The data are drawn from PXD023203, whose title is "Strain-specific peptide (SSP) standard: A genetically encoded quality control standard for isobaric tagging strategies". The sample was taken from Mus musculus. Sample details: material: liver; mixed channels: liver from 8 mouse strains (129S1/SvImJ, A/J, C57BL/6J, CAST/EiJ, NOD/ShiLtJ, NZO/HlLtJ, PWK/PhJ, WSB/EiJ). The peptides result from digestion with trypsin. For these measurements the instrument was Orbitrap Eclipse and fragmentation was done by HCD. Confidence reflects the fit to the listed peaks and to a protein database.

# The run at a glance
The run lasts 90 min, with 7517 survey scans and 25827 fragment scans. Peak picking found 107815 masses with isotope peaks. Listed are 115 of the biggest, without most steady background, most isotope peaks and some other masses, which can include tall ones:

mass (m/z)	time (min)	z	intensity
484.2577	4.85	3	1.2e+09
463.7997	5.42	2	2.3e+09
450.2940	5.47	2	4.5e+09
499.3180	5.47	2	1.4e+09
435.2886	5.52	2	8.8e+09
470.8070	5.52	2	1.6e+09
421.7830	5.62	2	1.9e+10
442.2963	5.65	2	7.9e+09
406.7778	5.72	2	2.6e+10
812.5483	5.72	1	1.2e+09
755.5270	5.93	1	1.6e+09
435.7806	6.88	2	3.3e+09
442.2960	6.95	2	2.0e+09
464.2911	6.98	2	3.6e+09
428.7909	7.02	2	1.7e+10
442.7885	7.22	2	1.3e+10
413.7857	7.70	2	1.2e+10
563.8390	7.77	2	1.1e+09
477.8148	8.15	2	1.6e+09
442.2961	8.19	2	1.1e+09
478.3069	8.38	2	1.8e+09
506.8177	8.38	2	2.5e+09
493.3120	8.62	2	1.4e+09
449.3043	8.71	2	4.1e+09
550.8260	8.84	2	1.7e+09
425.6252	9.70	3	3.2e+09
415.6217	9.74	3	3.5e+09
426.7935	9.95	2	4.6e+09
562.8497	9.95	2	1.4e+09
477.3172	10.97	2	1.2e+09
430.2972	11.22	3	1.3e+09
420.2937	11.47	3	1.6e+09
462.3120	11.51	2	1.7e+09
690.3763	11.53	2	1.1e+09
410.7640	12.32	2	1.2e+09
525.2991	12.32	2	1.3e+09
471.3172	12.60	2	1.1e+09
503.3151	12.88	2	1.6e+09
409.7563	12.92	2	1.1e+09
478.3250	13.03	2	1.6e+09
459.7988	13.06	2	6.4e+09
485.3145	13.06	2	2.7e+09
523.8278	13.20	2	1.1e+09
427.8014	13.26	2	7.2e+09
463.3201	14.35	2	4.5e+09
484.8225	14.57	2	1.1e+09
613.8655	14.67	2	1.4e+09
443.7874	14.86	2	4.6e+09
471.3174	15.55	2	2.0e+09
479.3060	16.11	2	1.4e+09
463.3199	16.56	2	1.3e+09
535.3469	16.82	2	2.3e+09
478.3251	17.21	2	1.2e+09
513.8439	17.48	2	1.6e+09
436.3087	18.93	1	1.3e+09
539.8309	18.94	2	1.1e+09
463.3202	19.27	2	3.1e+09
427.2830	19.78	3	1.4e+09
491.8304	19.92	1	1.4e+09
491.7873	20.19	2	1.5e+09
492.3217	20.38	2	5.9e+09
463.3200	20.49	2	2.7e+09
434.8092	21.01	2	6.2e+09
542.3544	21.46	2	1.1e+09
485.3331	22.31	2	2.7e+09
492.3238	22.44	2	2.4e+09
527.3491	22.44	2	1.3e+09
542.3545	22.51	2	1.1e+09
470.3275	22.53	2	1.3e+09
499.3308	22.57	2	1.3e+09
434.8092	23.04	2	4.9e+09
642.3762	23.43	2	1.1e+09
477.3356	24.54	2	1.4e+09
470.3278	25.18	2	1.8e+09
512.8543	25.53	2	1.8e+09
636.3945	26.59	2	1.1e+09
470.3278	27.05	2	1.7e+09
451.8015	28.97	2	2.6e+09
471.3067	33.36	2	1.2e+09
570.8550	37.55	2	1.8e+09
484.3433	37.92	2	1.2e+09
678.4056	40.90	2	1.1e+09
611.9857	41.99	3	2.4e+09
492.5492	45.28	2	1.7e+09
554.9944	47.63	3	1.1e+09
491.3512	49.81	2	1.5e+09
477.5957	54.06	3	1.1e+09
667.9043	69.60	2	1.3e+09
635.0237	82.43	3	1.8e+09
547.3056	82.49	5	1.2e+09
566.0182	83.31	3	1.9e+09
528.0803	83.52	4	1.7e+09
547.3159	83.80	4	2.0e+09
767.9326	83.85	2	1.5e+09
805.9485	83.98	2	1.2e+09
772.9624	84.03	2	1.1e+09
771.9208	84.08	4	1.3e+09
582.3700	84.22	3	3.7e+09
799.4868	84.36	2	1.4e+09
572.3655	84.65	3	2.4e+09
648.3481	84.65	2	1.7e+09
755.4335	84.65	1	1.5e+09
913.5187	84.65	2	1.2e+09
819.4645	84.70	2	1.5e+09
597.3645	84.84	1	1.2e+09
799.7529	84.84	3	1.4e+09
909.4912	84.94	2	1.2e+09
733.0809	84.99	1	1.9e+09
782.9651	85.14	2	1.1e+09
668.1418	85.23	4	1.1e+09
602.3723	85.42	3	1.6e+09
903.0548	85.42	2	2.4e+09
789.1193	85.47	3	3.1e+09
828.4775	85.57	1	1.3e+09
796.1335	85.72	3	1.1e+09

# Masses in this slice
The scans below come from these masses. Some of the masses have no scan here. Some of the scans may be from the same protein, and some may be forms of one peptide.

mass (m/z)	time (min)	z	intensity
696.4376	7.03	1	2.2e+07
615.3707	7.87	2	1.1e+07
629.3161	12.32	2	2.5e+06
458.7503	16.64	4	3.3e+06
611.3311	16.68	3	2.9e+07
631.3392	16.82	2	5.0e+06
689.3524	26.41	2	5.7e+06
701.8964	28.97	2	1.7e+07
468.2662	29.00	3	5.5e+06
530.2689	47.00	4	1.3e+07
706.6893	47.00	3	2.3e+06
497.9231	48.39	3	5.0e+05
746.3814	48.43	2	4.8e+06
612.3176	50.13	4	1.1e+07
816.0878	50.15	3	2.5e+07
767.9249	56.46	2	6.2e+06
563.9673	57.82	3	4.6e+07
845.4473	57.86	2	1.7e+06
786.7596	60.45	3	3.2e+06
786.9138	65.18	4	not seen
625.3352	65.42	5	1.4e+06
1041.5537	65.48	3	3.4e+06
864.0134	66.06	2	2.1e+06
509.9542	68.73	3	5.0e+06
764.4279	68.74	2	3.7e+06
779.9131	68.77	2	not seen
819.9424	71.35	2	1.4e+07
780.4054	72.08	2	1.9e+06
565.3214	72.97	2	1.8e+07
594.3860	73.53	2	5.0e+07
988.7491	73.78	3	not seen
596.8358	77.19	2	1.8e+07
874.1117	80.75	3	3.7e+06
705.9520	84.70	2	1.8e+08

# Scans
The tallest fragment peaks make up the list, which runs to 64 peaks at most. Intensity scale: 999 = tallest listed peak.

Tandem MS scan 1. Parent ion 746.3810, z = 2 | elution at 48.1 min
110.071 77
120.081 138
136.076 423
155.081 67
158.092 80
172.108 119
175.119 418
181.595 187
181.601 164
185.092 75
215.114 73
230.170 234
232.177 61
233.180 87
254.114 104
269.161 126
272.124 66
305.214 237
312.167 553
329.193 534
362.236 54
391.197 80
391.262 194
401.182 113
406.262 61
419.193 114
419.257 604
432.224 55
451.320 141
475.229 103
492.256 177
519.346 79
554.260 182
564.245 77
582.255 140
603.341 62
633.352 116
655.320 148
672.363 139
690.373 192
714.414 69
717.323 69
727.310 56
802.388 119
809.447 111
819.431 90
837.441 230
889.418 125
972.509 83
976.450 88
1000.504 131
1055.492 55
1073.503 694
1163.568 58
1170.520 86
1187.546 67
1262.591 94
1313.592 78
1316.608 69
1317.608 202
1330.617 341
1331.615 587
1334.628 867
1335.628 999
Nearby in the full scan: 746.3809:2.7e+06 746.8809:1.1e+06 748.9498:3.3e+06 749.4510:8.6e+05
Fragment assignments: 175.119 y(1), 329.193 y(3), 492.256 y(4), 655.320 y(5), 802.388 y(6), 889.418 y(7), 976.450 y(8), 1073.503 y(9), 419.257 b(1), 603.341 b(3), 690.373 b(4), 837.441 b(5), 1000.504 b(6), 1163.568 b(7), 158.092 y(1)-NH3, 215.114 y(2)-NH3, 312.167 y(3)-NH3, 475.229 y(4)-NH3, 1055.492 y(9)-H2O, 672.363 b(4)-H2O, 819.431 b(5)-H2O, 391.262 a(1), 809.447 a(5), 972.509 a(6), 155.081 PG internal, 185.092 PS internal, 254.114 PSS-H2O internal, 272.124 PSS internal, 419.193 PSSF internal, 582.255 PSSFY internal, 120.081 Imm-F, 136.076 Imm-Y, 305.214 tag ion
Plausible peptides:
  (+304.21)-NPSSFYYPGR (99%)
Source protein: Estradiol 17-beta-dehydrogenase 2 (Hsd17b2, P51658)

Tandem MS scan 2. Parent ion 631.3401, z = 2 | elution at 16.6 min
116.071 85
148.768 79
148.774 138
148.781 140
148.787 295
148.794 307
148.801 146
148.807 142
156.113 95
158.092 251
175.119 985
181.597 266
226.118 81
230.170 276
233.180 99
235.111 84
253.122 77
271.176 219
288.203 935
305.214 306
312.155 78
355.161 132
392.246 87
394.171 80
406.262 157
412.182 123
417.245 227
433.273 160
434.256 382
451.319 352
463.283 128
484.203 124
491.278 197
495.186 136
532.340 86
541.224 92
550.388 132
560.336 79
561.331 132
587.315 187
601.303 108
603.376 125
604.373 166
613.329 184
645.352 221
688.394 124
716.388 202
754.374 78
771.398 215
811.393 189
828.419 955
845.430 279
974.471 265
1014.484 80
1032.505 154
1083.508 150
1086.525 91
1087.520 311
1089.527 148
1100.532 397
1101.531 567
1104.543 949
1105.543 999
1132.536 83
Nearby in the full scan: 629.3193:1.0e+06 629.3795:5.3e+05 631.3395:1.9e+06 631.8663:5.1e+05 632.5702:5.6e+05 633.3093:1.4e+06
Fragment assignments: 175.119 y(1), 288.203 y(2), 417.245 y(3), 771.398 y(7), 828.419 y(8), 434.256 b(1), 491.278 b(2), 645.352 b(4), 716.388 b(5), 845.430 b(6), 974.471 b(7), 158.092 y(1)-NH3, 271.176 y(2)-NH3, 754.374 y(7)-NH3, 811.393 y(8)-NH3, 406.262 a(1), 463.283 a(2), 560.336 a(3), 688.394 a(5), 226.118 PGA internal, 355.161 PGAE internal, 484.203 PGAEE internal, 305.214 tag ion
Plausible peptides:
  (+304.21)-EGPGAEELR (99%)
Source protein: Estradiol 17-beta-dehydrogenase 2 (Hsd17b2, P51658)

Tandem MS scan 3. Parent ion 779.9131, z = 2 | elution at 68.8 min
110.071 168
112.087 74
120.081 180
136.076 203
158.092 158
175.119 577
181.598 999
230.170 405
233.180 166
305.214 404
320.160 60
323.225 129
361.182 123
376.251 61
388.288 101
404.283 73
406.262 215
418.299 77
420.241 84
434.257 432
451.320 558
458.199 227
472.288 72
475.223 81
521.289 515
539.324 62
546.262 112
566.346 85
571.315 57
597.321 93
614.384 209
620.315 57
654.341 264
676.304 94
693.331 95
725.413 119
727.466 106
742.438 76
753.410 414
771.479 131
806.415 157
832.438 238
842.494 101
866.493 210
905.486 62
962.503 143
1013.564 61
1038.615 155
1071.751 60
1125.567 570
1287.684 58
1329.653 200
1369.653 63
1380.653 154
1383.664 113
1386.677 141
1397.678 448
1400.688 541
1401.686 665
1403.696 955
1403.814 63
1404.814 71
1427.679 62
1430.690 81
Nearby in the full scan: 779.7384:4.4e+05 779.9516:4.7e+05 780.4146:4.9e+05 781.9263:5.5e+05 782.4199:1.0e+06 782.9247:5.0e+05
Fragment assignments: 175.119 y(1), 361.182 y(3), 475.223 y(4), 546.262 y(5), 693.331 y(6), 806.415 y(7), 905.486 y(8), 962.503 y(9), 1125.567 y(10), 434.257 b(1), 597.321 b(2), 654.341 b(3), 753.410 b(4), 866.493 b(5), 1013.564 b(6), 158.092 y(1)-NH3, 458.199 y(4)-NH3, 676.304 y(6)-NH3, 406.262 a(1), 725.413 a(4), 320.160 YGV internal, 112.087 Imm-R-NH3, 120.081 Imm-F, 136.076 Imm-Y, 305.214 tag ion
Plausible peptides:
  (+304.21)-EYGVIFANGER (99%)
Source protein: Cytochrome P450 2B10 (Cyp2b10, P12791)

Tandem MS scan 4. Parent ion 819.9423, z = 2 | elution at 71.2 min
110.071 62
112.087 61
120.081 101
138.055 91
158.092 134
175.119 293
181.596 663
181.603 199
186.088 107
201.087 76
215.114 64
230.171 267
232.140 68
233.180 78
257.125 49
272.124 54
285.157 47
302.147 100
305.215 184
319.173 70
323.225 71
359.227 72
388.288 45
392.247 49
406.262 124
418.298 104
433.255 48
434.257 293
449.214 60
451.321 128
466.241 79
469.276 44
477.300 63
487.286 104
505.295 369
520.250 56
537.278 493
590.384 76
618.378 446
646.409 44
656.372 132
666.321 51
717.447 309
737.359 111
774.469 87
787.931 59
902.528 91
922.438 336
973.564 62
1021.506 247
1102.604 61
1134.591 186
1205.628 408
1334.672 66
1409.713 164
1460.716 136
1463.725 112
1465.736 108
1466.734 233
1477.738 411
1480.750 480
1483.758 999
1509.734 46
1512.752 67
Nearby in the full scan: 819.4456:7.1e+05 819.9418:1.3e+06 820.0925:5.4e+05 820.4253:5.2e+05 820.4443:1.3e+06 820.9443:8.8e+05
Fragment assignments: 175.119 y(1), 232.140 y(2), 319.173 y(3), 466.241 y(4), 537.278 y(5), 666.321 y(6), 737.359 y(7), 922.438 y(9), 1021.506 y(10), 1134.591 y(11), 1205.628 y(12), 434.257 b(1), 505.295 b(2), 618.378 b(3), 717.447 b(4), 774.469 b(5), 902.528 b(6), 973.564 b(7), 1102.604 b(8), 158.092 y(1)-NH3, 215.114 y(2)-NH3, 302.147 y(3)-NH3, 449.214 y(4)-NH3, 520.250 y(5)-NH3, 487.286 b(2)-H2O, 406.262 a(1), 477.300 a(2), 590.384 a(3), 186.088 GQ internal, 201.087 AE internal, 257.125 GQA internal, 272.124 AEA internal, 285.157 VGQ internal, 112.087 Imm-R-NH3, 120.081 Imm-F, 305.215 tag ion
Plausible peptides:
  (+304.21)-EALVGQAEAFSGR (99%)
Source protein: Cytochrome P450 2B10 (Cyp2b10, P12791)

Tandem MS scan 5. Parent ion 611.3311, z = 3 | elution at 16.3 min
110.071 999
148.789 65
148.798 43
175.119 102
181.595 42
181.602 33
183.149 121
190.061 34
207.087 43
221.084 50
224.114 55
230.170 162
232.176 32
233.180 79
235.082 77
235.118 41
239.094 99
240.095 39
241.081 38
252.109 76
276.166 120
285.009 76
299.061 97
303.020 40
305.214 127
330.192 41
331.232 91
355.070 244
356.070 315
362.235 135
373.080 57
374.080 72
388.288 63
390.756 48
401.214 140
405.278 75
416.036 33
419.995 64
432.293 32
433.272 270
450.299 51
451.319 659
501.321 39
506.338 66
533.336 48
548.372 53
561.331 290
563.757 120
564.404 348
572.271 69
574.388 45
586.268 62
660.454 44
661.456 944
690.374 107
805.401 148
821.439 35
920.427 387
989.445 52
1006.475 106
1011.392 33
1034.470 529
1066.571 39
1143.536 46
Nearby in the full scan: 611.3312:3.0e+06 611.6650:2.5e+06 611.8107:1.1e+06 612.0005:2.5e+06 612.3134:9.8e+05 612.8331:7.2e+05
Fragment assignments: 451.319 y(1), 564.404 y(2), 661.456 y(3), 331.232 y(3)^2, 362.235 b(1), 433.272 b(2), 561.331 b(3), 690.374 b(4), 805.401 b(5), 920.427 b(6), 1034.470 b(7), 586.268 b(8)^2, 405.278 a(2), 533.336 a(3), 1006.475 a(7), 224.114 NH-CO internal, 235.118 HP internal, 252.109 NH internal, 110.071 Imm-H, 305.214 tag ion
Plausible peptides:
  (+304.21)-GAQEDDNHPLK(+304.21) (99%)
Source protein: Cytochrome P450 2C54 (Cyp2c54, Q6XVG2)

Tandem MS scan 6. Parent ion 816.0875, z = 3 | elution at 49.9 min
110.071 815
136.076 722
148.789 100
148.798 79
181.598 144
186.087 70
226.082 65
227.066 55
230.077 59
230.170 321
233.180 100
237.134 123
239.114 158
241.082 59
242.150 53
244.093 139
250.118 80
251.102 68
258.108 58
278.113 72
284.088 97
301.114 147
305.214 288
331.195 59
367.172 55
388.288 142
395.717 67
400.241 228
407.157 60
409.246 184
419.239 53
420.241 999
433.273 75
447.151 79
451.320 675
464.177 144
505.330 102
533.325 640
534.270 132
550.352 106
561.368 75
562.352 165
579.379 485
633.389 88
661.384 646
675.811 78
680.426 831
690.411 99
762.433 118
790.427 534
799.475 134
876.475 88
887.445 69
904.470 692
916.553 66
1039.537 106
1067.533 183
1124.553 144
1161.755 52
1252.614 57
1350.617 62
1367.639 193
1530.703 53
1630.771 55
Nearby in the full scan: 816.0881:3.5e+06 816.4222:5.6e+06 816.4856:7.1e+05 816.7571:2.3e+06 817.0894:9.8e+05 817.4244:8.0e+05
Fragment assignments: 451.320 y(1), 579.379 y(2), 680.426 y(3), 409.246 y(4)^2, 916.553 y(5), 420.241 b(1), 533.325 b(2), 661.384 b(3), 790.427 b(4), 904.470 b(5), 1067.533 b(6), 1124.553 b(7), 1252.614 b(8), 1367.639 b(9), 1530.703 b(10), 561.368 y(2)-H2O, 562.352 y(2)-NH3, 799.475 y(4)-H2O, 400.241 y(4)-H2O^2, 887.445 b(5)-NH3, 1350.617 b(9)-NH3, 505.330 a(2), 633.389 a(3), 762.433 a(4), 876.475 a(5), 1039.537 a(6), 186.087 GQ internal, 226.082 EN-H2O internal, 237.134 VH internal, 239.114 HT internal, 242.150 IQ internal, 244.093 EN internal, 250.118 NY-CO internal, 258.108 QE internal, 278.113 NY internal, 301.114 GQD internal, 367.172 HTQ internal, 407.157 ENY internal, 464.177 ENYG internal, 110.071 Imm-H, 136.076 Imm-Y, 305.214 tag ion
Plausible peptides:
  (+304.21)-DIQENYGQDYVHTQK(+304.21) (99%)
Source protein: Estradiol 17-beta-dehydrogenase 2 (Hsd17b2, P51658)

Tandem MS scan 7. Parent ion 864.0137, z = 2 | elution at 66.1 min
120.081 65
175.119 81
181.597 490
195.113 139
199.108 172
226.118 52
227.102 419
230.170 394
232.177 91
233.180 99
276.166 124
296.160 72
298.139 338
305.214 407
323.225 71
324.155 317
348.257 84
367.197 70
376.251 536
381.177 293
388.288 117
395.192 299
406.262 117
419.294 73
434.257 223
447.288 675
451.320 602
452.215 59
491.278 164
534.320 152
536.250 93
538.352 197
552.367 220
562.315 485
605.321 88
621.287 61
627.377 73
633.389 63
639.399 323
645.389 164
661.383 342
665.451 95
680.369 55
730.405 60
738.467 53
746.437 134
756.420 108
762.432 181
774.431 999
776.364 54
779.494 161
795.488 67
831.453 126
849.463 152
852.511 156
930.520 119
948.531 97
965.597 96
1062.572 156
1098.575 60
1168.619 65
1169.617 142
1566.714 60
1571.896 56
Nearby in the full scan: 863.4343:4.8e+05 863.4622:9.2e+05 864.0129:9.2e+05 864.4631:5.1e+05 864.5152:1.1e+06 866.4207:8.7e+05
Fragment assignments: 451.320 y(1), 552.367 y(2), 665.451 y(3), 779.494 y(4), 965.597 y(6), 434.257 b(1), 491.278 b(2), 562.315 b(3), 661.383 b(4), 762.432 b(5), 849.463 b(6), 948.531 b(7), 1062.572 b(8), 831.453 b(6)-H2O, 930.520 b(7)-H2O, 406.262 a(1), 534.320 a(3), 633.389 a(4), 305.214 tag ion
Plausible peptides:
  (+304.21)-EGAVTSVNLTK(+304.21) (99%)
Source protein: Aminoacylase-1 (Acy1, Q99JW2)

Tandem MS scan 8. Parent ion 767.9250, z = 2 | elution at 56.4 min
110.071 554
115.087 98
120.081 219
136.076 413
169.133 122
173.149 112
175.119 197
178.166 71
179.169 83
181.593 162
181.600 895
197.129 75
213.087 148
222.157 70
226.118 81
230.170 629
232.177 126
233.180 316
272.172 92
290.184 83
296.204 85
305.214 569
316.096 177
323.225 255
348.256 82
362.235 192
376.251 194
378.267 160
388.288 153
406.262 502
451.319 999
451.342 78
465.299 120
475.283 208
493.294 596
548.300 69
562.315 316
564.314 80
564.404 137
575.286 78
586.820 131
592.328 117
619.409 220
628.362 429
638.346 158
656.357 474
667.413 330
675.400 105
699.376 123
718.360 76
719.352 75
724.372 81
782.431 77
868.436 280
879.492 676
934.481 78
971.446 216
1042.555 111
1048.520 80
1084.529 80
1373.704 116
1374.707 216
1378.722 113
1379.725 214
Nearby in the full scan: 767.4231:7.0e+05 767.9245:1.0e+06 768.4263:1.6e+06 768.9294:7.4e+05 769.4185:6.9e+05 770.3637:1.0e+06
Fragment assignments: 451.319 y(1), 564.404 y(2), 667.413 y(3), 879.492 y(5), 1042.555 y(6), 406.262 b(1), 493.294 b(2), 656.357 b(3), 868.436 b(5), 971.446 b(6), 1084.529 b(7), 475.283 b(2)-H2O, 638.346 b(3)-H2O, 378.267 a(1), 465.299 a(2), 628.362 a(3), 213.087 PD internal, 316.096 PDC internal, 136.076 Imm-Y, 305.214 tag ion
Plausible peptides:
  (+304.21)-TSYPDCIK(+304.21) (99%)
Source protein: Serotransferrin (Tf, Q921I1)

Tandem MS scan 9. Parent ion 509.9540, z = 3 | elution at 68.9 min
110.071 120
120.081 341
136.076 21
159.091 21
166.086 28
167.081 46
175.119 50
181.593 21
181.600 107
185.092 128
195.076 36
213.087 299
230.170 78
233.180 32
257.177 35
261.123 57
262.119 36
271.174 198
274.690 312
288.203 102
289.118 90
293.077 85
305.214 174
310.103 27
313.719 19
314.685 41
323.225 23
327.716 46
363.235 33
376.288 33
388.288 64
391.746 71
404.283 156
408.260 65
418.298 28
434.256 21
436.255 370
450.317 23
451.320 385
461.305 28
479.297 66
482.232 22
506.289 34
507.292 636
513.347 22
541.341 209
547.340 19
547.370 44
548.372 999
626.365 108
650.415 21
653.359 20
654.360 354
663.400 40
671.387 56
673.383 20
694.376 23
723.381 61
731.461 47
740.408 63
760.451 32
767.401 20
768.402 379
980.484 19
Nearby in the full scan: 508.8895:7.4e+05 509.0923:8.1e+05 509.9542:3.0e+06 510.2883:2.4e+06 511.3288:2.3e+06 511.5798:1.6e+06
Fragment assignments: 451.320 y(1), 548.372 y(2), 274.690 y(2)^2, 663.400 y(3), 760.451 y(4), 436.255 b(1), 507.292 b(2), 654.360 b(3), 768.402 b(4), 980.484 b(6), 408.260 a(1), 479.297 a(2), 626.365 a(3), 740.408 a(4), 185.092 PD-CO internal, 213.087 PD internal, 262.119 FN internal, 120.081 Imm-F, 305.214 tag ion
Plausible peptides:
  (+304.21)-MAFNPDPK(+304.21) (99%)
Source protein: Carnitine O-palmitoyltransferase 2, mitochondrial (Cpt2, P52825)

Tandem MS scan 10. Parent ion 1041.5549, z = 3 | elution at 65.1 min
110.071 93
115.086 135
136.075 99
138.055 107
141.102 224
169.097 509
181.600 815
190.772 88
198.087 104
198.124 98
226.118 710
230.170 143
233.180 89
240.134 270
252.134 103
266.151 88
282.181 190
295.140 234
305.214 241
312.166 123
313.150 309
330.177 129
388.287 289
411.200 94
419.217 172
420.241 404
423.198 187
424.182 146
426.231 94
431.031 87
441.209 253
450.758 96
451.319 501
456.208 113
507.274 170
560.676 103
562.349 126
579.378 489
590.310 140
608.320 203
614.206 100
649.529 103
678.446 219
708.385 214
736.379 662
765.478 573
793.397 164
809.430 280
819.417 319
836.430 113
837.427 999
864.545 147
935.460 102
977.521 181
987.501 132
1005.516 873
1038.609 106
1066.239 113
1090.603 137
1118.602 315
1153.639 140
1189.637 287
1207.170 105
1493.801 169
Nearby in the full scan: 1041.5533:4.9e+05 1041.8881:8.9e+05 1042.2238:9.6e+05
Fragment assignments: 451.319 y(1), 579.378 y(2), 678.446 y(3), 765.478 y(4), 864.545 y(5), 1038.609 y(7), 1153.639 y(8), 1493.801 y(12), 420.241 b(1), 507.274 b(2), 608.320 b(3), 736.379 b(4), 837.427 b(5), 1005.516 b(7), 1118.602 b(8), 1189.637 b(9), 562.349 y(2)-NH3, 590.310 b(3)-H2O, 819.417 b(5)-H2O, 987.501 b(7)-H2O, 708.385 a(4), 809.430 a(5), 977.521 a(7), 1090.603 a(8), 141.102 PA-CO internal, 169.097 PA internal, 198.124 PQ-CO internal, 226.118 PQ internal, 240.134 PAA internal, 282.181 PAI internal, 295.140 PQS-H2O internal, 313.150 PQS internal, 441.209 PQSQ internal, 456.208 PAATD internal, 305.214 tag ion
Plausible peptides:
  (+304.21)-DSTQTPAIAPQSQPAATDSSVSVQK(+304.21) (99%)
Source protein: Carnitine O-palmitoyltransferase 2, mitochondrial (Cpt2, P52825)

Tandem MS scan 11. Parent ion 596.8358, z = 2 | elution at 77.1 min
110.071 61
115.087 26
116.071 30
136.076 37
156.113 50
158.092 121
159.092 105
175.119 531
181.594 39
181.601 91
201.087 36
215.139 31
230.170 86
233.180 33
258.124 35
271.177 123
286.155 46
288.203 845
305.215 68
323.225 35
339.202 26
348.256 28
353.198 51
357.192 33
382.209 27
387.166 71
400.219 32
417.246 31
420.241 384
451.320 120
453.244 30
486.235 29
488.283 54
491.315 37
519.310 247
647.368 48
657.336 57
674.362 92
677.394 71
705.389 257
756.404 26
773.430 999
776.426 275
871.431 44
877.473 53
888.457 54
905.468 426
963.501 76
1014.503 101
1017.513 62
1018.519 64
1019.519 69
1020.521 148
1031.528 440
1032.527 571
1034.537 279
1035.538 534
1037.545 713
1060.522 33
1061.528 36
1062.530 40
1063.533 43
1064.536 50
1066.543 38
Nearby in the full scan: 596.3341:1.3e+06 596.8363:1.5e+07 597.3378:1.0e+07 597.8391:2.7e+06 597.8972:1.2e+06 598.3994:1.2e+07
Fragment assignments: 175.119 y(1), 288.203 y(2), 417.246 y(3), 488.283 y(4), 674.362 y(5), 773.430 y(6), 420.241 b(1), 519.310 b(2), 705.389 b(3), 776.426 b(4), 905.468 b(5), 158.092 y(1)-NH3, 271.177 y(2)-NH3, 400.219 y(3)-NH3, 657.336 y(5)-NH3, 756.404 y(6)-NH3, 491.315 a(2), 677.394 a(3), 877.473 a(5), 201.087 AE internal, 258.124 WA internal, 286.155 VW internal, 357.192 VWA internal, 387.166 WAE internal, 486.235 VWAE internal, 159.092 Imm-W, 305.215 tag ion
Plausible peptides:
  (+304.21)-DVWAELR (99%)
Source protein: Carnitine O-palmitoyltransferase 2, mitochondrial (Cpt2, P52825)

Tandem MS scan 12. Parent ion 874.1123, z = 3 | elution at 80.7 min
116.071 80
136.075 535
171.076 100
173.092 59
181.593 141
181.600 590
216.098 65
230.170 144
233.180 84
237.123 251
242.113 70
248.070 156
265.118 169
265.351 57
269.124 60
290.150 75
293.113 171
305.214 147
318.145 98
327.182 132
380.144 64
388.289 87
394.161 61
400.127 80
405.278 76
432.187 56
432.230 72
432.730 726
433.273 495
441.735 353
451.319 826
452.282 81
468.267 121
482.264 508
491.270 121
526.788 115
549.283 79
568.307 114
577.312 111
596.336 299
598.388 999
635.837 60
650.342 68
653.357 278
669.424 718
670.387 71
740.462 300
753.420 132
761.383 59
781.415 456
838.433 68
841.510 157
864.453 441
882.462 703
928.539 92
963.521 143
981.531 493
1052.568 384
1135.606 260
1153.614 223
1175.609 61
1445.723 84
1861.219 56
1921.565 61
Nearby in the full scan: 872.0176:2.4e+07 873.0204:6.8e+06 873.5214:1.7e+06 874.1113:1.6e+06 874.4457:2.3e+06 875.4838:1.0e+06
Fragment assignments: 451.319 y(1), 598.388 y(2), 669.424 y(3), 740.462 y(4), 841.510 y(5), 928.539 y(6), 1175.609 y(8), 433.273 b(1), 596.336 b(2), 653.357 b(3), 781.415 b(4), 882.462 b(5), 981.531 b(6), 1052.568 b(7), 1153.614 b(8), 1445.723 b(10), 864.453 b(5)-H2O, 963.521 b(6)-H2O, 1135.606 b(8)-H2O, 405.278 a(1), 753.420 a(4), 173.092 AT internal, 237.123 TY-CO internal, 248.070 SC(+57.02) internal, 265.118 TY internal, 290.150 AAF internal, 293.113 YE internal, 380.144 YES internal, 394.161 TYE internal, 136.075 Imm-Y, 305.214 tag ion
Plausible peptides:
  (+304.21)-QYGQTVATYESC(+57.02)STAAFK(+304.21) (99%)
Source protein: Carnitine O-palmitoyltransferase 2, mitochondrial (Cpt2, P52825)

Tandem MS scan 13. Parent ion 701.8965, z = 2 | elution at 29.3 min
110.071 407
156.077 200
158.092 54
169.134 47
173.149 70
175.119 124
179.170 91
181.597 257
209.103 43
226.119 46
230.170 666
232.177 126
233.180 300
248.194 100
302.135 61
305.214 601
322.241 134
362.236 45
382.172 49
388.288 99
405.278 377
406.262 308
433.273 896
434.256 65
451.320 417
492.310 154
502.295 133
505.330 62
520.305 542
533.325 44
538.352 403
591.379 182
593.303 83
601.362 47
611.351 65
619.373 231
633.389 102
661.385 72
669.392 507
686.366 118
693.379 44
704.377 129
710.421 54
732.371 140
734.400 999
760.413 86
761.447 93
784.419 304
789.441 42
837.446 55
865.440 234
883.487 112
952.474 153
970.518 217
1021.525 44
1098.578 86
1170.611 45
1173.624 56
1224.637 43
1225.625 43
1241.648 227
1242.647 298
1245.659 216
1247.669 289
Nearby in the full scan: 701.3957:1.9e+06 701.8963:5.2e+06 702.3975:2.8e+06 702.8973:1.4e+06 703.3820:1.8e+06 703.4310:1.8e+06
Fragment assignments: 451.320 y(1), 538.352 y(2), 669.392 y(3), 784.419 y(4), 883.487 y(5), 970.518 y(6), 433.273 b(1), 520.305 b(2), 619.373 b(3), 734.400 b(4), 865.440 b(5), 952.474 b(6), 502.295 b(2)-H2O, 601.362 b(3)-H2O, 405.278 a(1), 492.310 a(2), 591.379 a(3), 837.446 a(5), 693.379 p-NH3^2, 302.135 SVD internal, 305.214 tag ion
Plausible peptides:
  (+304.21)-QSVDMSK(+304.21) (99%)
Source protein: Adrenodoxin, mitochondrial (Fdx1, P46656)

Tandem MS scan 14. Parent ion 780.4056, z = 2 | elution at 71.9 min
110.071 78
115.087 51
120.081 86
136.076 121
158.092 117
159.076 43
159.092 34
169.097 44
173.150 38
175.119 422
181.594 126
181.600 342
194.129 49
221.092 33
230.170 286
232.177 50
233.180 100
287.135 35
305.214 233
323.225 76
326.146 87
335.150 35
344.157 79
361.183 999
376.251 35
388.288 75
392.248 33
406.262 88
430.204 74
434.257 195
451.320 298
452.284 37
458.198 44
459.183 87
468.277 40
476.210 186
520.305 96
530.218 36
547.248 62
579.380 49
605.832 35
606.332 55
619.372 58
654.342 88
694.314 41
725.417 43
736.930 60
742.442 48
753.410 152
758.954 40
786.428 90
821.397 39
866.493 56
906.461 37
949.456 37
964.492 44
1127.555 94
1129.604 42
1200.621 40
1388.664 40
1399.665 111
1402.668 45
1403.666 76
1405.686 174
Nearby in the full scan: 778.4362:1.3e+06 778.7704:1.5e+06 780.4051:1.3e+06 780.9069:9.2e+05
Relative to scan 3, this peptide measures about 0.99 Da heavier. Recurring here: scan 3's b(1), b(3), b(4), b(5), y(1) and y(3). Shifted by that mass: that scan's y(4) to 476.210, y(5) to 547.248, y(6) to 694.314, y(8) to 906.461.
Fragment assignments: 175.119 y(1), 361.183 y(3), 476.210 y(4), 547.248 y(5), 694.314 y(6), 906.461 y(8), 434.257 b(1), 654.342 b(3), 753.410 b(4), 866.493 b(5), 158.092 y(1)-NH3, 287.135 y(2)-NH3, 344.157 y(3)-NH3, 458.198 y(4)-H2O, 459.183 y(4)-NH3, 530.218 y(5)-NH3, 406.262 a(1), 725.417 a(4), 221.092 YG internal, 120.081 Imm-F, 136.076 Imm-Y, 305.214 tag ion
Plausible peptides:
  (+304.21)-EYGVIFAN(+0.98)GER (99%)
Source protein: Cytochrome P450 2B10 (Cyp2b10, P12791)

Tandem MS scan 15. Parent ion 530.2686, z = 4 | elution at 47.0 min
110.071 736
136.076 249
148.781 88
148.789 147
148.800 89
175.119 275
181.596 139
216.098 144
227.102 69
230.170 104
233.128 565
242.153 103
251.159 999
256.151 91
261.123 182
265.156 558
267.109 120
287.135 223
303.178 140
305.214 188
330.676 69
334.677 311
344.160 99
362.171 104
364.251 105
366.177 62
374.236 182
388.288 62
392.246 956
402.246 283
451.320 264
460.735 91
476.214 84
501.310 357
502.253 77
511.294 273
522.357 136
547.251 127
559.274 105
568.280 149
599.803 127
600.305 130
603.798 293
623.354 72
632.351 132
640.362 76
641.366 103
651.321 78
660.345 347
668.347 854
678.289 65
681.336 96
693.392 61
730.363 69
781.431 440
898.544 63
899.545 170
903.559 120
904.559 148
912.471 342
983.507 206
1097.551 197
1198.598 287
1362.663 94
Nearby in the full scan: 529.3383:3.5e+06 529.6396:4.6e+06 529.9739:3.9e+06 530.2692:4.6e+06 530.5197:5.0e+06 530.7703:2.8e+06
Fragment assignments: 175.119 y(1), 303.178 y(2), 402.246 y(3), 668.347 y(5), 334.677 y(5)^2, 781.431 y(6), 912.471 y(7), 983.507 y(8), 1097.551 y(9), 1198.598 y(10), 599.803 y(10)^2, 681.336 y(11)^2, 392.246 b(1), 265.156 b(2)^2, 660.345 b(3), 330.676 b(3)^2, 460.735 b(5)^2, 568.280 b(7)^2, 603.798 b(8)^2, 651.321 y(5)-NH3, 511.294 b(2)-H2O, 256.151 b(2)-H2O^2, 502.253 b(6)-H2O^2, 559.274 b(7)-H2O^2, 364.251 a(1), 501.310 a(2), 632.351 a(3), 216.098 TN internal, 233.128 PY-CO internal, 261.123 PY internal, 267.109 HE internal, 287.135 TNA internal, 344.160 PYT-H2O internal, 362.171 PYT internal, 366.177 HEV internal, 476.214 PYTN internal, 547.251 PYTNA internal, 678.289 PYTNAM internal, 110.071 Imm-H, 136.076 Imm-Y, 305.214 tag ion, 600.305 y(10)^2 13C
Plausible peptides:
  (+304.21)-SHMPYTNAMIHEVQR (99%)
Source protein: Cytochrome P450 2C54 (Cyp2c54, Q6XVG2)

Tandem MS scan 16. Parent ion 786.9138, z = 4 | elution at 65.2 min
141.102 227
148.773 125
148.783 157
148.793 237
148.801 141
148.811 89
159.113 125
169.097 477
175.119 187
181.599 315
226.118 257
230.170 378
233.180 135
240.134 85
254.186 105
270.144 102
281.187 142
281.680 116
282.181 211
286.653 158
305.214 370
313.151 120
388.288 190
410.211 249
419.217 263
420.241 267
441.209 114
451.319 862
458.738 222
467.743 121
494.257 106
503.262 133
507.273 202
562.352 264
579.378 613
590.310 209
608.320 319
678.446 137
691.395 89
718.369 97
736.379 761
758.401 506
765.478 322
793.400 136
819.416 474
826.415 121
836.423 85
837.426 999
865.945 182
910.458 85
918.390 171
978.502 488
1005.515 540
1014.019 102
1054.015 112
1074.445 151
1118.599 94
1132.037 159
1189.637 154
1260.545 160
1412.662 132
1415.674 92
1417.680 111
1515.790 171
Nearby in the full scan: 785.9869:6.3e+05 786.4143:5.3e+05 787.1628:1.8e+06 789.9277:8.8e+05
Compared with scan 10, this peptide measures about 21.98 Da heavier. The peaks in common include scan 10's b(5), b(7), b(8), b(9), y(1), y(2), y(3) and y(4). Moved by the same mass: scan 10's y(12) to 1515.790.
Fragment assignments: 451.319 y(1), 579.378 y(2), 678.446 y(3), 765.478 y(4), 1515.790 y(12), 758.401 y(12)^2, 865.945 y(14)^2, 978.502 y(16)^2, 1014.019 y(17)^2, 420.241 b(1), 507.273 b(2), 608.320 b(3), 736.379 b(4), 837.426 b(5), 1005.515 b(7), 1118.599 b(8), 1189.637 b(9), 562.352 y(2)-NH3, 281.680 y(2)-NH3^2, 590.310 b(3)-H2O, 718.369 b(4)-H2O, 819.416 b(5)-H2O, 141.102 PA-CO internal, 169.097 PA internal, 226.118 PQ internal, 240.134 PAA internal, 270.144 TPA internal, 282.181 PAI internal, 313.151 PQS internal, 441.209 PQSQ internal, 305.214 tag ion
Plausible peptides:
  (+304.21)-DSTQTPAIAPQSQPAATDSSVSVQK(+304.21) with a sodium ion in place of a proton (+21.982 Da); the site is not settled (90%)
Source protein: Carnitine O-palmitoyltransferase 2, mitochondrial (Cpt2, P52825)

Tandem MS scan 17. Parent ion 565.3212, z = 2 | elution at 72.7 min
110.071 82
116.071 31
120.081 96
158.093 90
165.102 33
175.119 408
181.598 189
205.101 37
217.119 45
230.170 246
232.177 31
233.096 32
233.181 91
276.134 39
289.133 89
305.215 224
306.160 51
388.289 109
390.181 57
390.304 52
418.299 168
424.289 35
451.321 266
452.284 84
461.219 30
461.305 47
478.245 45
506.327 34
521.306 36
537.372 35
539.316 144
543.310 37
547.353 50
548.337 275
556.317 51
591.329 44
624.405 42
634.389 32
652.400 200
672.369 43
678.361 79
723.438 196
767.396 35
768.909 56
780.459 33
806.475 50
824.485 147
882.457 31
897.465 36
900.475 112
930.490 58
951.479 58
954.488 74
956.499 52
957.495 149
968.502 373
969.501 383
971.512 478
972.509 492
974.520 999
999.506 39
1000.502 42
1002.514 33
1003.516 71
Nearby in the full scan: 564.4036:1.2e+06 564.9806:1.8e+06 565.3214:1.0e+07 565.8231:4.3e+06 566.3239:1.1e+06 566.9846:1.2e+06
Fragment assignments: 175.119 y(1), 306.160 y(2), 478.245 y(4), 591.329 y(5), 678.361 y(6), 452.284 b(1), 539.316 b(2), 652.400 b(3), 723.438 b(4), 824.485 b(5), 158.093 y(1)-NH3, 289.133 y(2)-NH3, 390.181 y(3)-NH3, 461.219 y(4)-NH3, 521.306 b(2)-H2O, 634.389 b(3)-H2O, 806.475 b(5)-H2O, 424.289 a(1), 624.405 a(3), 556.317 p-H2O^2, 120.081 Imm-F, 305.215 tag ion
Plausible peptides:
  (+304.21)-FSLATMR (99%)
Source protein: Cytochrome P450 2B10 (Cyp2b10, P12791) (or a close relative)

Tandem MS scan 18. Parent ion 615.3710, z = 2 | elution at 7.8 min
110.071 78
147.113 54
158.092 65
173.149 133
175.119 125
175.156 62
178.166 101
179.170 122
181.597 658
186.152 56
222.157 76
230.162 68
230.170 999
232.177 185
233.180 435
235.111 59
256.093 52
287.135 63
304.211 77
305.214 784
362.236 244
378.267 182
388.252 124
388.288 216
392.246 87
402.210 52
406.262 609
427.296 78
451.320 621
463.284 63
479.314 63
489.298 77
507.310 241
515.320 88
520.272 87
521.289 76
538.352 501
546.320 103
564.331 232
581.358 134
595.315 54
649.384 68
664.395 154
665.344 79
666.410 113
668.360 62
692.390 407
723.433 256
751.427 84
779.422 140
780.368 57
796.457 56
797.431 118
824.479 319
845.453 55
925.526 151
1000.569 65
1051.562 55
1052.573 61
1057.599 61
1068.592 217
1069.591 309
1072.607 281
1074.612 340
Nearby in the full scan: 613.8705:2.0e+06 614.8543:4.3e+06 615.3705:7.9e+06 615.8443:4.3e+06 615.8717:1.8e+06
Fragment assignments: none
Plausible peptides: not identified

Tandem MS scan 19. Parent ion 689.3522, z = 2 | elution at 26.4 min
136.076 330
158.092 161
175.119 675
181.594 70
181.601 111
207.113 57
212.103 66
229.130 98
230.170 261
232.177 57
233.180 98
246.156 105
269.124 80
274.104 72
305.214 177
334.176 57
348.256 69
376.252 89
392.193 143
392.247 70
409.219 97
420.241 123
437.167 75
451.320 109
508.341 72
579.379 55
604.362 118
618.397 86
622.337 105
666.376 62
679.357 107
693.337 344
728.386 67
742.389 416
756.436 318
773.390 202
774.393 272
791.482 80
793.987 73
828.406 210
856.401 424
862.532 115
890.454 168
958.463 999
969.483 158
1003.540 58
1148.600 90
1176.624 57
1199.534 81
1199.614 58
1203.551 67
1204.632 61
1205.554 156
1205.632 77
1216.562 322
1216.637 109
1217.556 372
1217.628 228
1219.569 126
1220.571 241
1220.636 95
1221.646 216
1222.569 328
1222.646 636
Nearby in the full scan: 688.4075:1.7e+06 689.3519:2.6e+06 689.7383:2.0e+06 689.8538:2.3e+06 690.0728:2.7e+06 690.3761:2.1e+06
Fragment assignments: 175.119 y(1), 246.156 y(2), 409.219 y(3), 742.389 y(6), 958.463 y(8), 420.241 b(1), 693.337 b(4), 856.401 b(5), 969.483 b(6), 158.092 y(1)-NH3, 229.130 y(2)-NH3, 392.193 y(3)-NH3, 392.247 a(1), 828.406 a(5), 274.104 SEG internal, 334.176 GYI internal, 437.167 SEGY internal, 136.076 Imm-Y, 305.214 tag ion
Plausible peptides:
  (+304.21)-DSEGYIYAR (99%)
Source protein: Aminoacylase-1 (Acy1, Q99JW2)

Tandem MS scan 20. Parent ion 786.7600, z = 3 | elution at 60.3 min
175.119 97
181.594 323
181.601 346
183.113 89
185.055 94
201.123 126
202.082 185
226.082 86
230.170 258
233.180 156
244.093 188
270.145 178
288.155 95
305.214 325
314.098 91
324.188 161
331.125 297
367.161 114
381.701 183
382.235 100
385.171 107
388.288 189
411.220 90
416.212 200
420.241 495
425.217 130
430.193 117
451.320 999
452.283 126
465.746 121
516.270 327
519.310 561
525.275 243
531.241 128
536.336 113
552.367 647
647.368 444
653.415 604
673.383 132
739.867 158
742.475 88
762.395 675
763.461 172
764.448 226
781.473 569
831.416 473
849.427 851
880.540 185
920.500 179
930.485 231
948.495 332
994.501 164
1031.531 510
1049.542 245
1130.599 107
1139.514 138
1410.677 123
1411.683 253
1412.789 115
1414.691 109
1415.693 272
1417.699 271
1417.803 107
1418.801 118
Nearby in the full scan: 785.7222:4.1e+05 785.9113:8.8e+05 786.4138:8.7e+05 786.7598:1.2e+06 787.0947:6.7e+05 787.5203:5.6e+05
Fragment assignments: 451.320 y(1), 552.367 y(2), 653.415 y(3), 781.473 y(4), 880.540 y(5), 420.241 b(1), 519.310 b(2), 647.368 b(3), 762.395 b(4), 849.427 b(5), 948.495 b(6), 1049.542 b(7), 763.461 y(4)-H2O, 764.448 y(4)-NH3, 382.235 y(4)-H2O^2, 831.416 b(5)-H2O, 930.485 b(6)-H2O, 1031.531 b(7)-H2O, 1130.599 b(8)-H2O, 920.500 a(6), 183.113 VT-H2O internal, 201.123 VT internal, 202.082 SN internal, 244.093 QD internal, 270.145 SVT-H2O internal, 288.155 SVT internal, 331.125 QDS internal, 430.193 VQDS internal, 305.214 tag ion
Plausible peptides:
  (+304.21)-DVQDSVTVSNEVQTTK(+304.21) (99%)
Source protein: F-actin-capping protein subunit alpha-1 (Capza1, P47753)

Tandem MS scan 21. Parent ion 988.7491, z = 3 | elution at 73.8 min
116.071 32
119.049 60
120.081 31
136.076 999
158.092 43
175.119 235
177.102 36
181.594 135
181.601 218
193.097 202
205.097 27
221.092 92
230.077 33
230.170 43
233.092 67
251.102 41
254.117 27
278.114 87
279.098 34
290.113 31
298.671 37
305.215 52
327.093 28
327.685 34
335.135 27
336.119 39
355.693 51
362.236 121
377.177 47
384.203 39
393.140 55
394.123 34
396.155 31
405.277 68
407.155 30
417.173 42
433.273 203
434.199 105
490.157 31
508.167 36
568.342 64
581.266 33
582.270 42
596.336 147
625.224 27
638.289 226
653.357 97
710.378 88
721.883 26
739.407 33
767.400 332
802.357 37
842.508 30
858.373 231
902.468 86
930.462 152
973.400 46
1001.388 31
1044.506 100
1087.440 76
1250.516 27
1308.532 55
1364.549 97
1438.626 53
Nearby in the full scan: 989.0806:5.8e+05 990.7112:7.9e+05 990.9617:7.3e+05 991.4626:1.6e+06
Fragment assignments: 175.119 y(1), 377.177 y(3), 434.199 y(4), 581.266 y(5), 638.289 y(6), 858.373 y(8), 973.400 y(9), 1087.440 y(10), 1250.516 y(11), 1364.549 y(13), 362.236 b(1), 433.273 b(2), 596.336 b(3), 653.357 b(4), 710.378 b(5), 767.400 b(6), 930.462 b(7), 1044.506 b(9), 158.092 y(1)-NH3, 417.173 y(4)-NH3, 405.277 a(2), 568.342 a(3), 739.407 a(6), 902.468 a(7), 177.102 GF-CO internal, 193.097 YG-CO internal, 205.097 GF internal, 221.092 YG internal, 230.077 ND internal, 251.102 YD-CO internal, 278.114 YN internal, 279.098 YD internal, 335.135 GYN internal, 336.119 GYD internal, 393.140 YND internal, 394.123 YDD internal, 407.155 FGSD internal, 120.081 Imm-F, 136.076 Imm-Y, 305.215 tag ion
Plausible peptides:
  (+304.21)-GAYGGGYGGYDDYGGYNDGYGFGSDR (99%)
Source protein: Heterogeneous nuclear ribonucleoprotein H2 (Hnrnph2, P70333)

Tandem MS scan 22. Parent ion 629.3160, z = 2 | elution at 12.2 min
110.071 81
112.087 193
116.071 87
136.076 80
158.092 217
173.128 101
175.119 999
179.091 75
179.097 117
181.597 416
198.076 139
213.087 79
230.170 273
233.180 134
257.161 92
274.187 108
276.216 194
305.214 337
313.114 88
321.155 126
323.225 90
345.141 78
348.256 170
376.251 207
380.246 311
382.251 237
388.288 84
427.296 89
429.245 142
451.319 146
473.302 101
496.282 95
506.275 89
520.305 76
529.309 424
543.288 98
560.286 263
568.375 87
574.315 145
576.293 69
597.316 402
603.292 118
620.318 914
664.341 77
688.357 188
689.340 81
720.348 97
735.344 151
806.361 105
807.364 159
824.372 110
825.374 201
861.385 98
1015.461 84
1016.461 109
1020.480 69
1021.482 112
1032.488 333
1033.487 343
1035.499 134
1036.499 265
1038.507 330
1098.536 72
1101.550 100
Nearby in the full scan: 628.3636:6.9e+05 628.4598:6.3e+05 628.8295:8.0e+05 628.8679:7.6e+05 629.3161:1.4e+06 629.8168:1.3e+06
Fragment assignments: 175.119 y(1), 274.187 y(2), 506.275 y(4), 620.318 y(5), 735.344 y(6), 376.251 b(1), 158.092 y(1)-NH3, 257.161 y(2)-NH3, 603.292 y(5)-NH3, 574.315 b(3)-CH4SO, 688.357 b(4)-CH4SO, 348.256 a(1), 597.316 p-CH4SO^2, 112.087 Imm-R-NH3, 305.214 tag ion
Plausible peptides:
  (+304.21)-AM(+15.99)DNMTVR (99%)
Source protein: Adrenodoxin, mitochondrial (Fdx1, P46656)

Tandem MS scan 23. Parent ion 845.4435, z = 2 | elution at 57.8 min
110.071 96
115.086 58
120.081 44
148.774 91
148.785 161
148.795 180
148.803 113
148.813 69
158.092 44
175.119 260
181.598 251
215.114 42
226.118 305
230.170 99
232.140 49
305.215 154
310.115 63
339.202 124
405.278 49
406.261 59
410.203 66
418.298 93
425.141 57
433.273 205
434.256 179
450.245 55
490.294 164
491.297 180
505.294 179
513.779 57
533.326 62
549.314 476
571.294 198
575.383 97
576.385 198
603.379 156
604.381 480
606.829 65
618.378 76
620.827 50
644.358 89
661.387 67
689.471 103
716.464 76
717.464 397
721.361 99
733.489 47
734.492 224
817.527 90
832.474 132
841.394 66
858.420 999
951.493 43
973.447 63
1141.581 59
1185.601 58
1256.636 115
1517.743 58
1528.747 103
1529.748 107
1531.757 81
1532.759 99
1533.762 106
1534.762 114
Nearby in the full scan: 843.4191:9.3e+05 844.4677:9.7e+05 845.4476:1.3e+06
Fragment assignments: 175.119 y(1), 232.140 y(2), 450.245 y(4), 549.314 y(5), 721.361 y(7), 858.420 y(8), 973.447 y(9), 1185.601 y(11), 1256.636 y(12), 434.256 b(1), 505.294 b(2), 618.378 b(3), 832.474 b(5), 513.779 b(7)^2, 1141.581 b(8), 571.294 b(8)^2, 620.827 b(9)^2, 158.092 y(1)-NH3, 215.114 y(2)-NH3, 841.394 y(8)-NH3, 406.261 a(1), 310.115 DHG internal, 425.141 DHGD internal, 110.071 Imm-H, 120.081 Imm-F, 305.215 tag ion
Plausible peptides:
  (+304.21)-EALVDHGDVFAGR (99%)
Source protein: Cytochrome P450 2C54 (Cyp2c54, Q6XVG2)

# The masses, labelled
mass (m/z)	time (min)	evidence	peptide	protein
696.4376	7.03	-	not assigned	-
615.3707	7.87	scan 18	not assigned	-
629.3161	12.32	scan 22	(+304.21)-AM(+15.99)DNMTVR	Fdx1
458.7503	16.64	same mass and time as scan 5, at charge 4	(+304.21)-GAQEDDNHPLK(+304.21)	Cyp2c54
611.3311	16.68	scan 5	(+304.21)-GAQEDDNHPLK(+304.21)	Cyp2c54
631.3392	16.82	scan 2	(+304.21)-EGPGAEELR	Hsd17b2
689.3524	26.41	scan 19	(+304.21)-DSEGYIYAR	Acy1
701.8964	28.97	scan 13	(+304.21)-QSVDMSK(+304.21)	Fdx1
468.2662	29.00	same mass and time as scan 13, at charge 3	(+304.21)-QSVDMSK(+304.21)	Fdx1
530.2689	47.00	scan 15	(+304.21)-SHMPYTNAMIHEVQR	Cyp2c54
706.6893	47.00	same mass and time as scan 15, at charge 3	(+304.21)-SHMPYTNAMIHEVQR	Cyp2c54
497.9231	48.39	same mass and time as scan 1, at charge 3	(+304.21)-NPSSFYYPGR	Hsd17b2
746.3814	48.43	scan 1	(+304.21)-NPSSFYYPGR	Hsd17b2
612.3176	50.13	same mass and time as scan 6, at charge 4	(+304.21)-DIQENYGQDYVHTQK(+304.21)	Hsd17b2
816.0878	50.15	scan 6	(+304.21)-DIQENYGQDYVHTQK(+304.21)	Hsd17b2
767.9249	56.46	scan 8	(+304.21)-TSYPDCIK(+304.21)	Tf
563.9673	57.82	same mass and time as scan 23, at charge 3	(+304.21)-EALVDHGDVFAGR	Cyp2c54
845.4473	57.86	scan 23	(+304.21)-EALVDHGDVFAGR	Cyp2c54
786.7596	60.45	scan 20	(+304.21)-DVQDSVTVSNEVQTTK(+304.21)	Capza1
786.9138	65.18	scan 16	(+304.21)-DSTQTPAIAPQSQPAATDSSVSVQK(+304.21) with a sodium ion in place of a proton (+21.982 Da) (unlocalised)	Cpt2
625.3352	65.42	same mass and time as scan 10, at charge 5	(+304.21)-DSTQTPAIAPQSQPAATDSSVSVQK(+304.21)	Cpt2
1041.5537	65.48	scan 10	(+304.21)-DSTQTPAIAPQSQPAATDSSVSVQK(+304.21)	Cpt2
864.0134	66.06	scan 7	(+304.21)-EGAVTSVNLTK(+304.21)	Acy1
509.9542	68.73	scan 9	(+304.21)-MAFNPDPK(+304.21)	Cpt2
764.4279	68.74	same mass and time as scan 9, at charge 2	(+304.21)-MAFNPDPK(+304.21)	Cpt2
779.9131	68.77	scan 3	(+304.21)-EYGVIFANGER	Cyp2b10
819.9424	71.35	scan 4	(+304.21)-EALVGQAEAFSGR	Cyp2b10
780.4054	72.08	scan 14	(+304.21)-EYGVIFAN(+0.98)GER	Cyp2b10
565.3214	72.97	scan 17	(+304.21)-FSLATMR	Cyp2b10 (or a close relative)
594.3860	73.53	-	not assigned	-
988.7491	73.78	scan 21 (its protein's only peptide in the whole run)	(+304.21)-GAYGGGYGGYDDYGGYNDGYGFGSDR	Hnrnph2 (rests on one peptide)
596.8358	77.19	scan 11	(+304.21)-DVWAELR	Cpt2
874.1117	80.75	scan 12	(+304.21)-QYGQTVATYESC(+57.02)STAAFK(+304.21)	Cpt2
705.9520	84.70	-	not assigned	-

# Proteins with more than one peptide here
- Scans 1, 2 and 6: 3 peptides of Estradiol 17-beta-dehydrogenase 2 (Hsd17b2, P51658). These scans cover residues 118-126, 291-305 and 334-343 of its 381 residues.
- Scans 3, 4, 14 and 17: 3 peptides of Cytochrome P450 2B10 (Cyp2b10, P12791). These scans cover residues 86-98, 110-120 and 127-133 of its 500 residues. 1 of the peptides could also come from a close relative.
- Scans 5, 15 and 23: 3 peptides of Cytochrome P450 2C54 (Cyp2c54, Q6XVG2). These scans cover residues 85-97, 271-281 and 343-357 of its 490 residues.
- Scans 7 and 19: 2 peptides of Aminoacylase-1 (Acy1, Q99JW2). These scans cover residues 101-109 and 245-255 of its 408 residues.
- Scans 9, 10, 11, 12 and 16: 4 peptides of Carnitine O-palmitoyltransferase 2, mitochondrial (Cpt2, P52825). These scans cover residues 135-142, 297-303, 390-414 and 478-495 of its 658 residues.
- Scans 13 and 22: 2 peptides of Adrenodoxin, mitochondrial (Fdx1, P46656). These scans cover residues 163-170 and 180-186 of its 188 residues.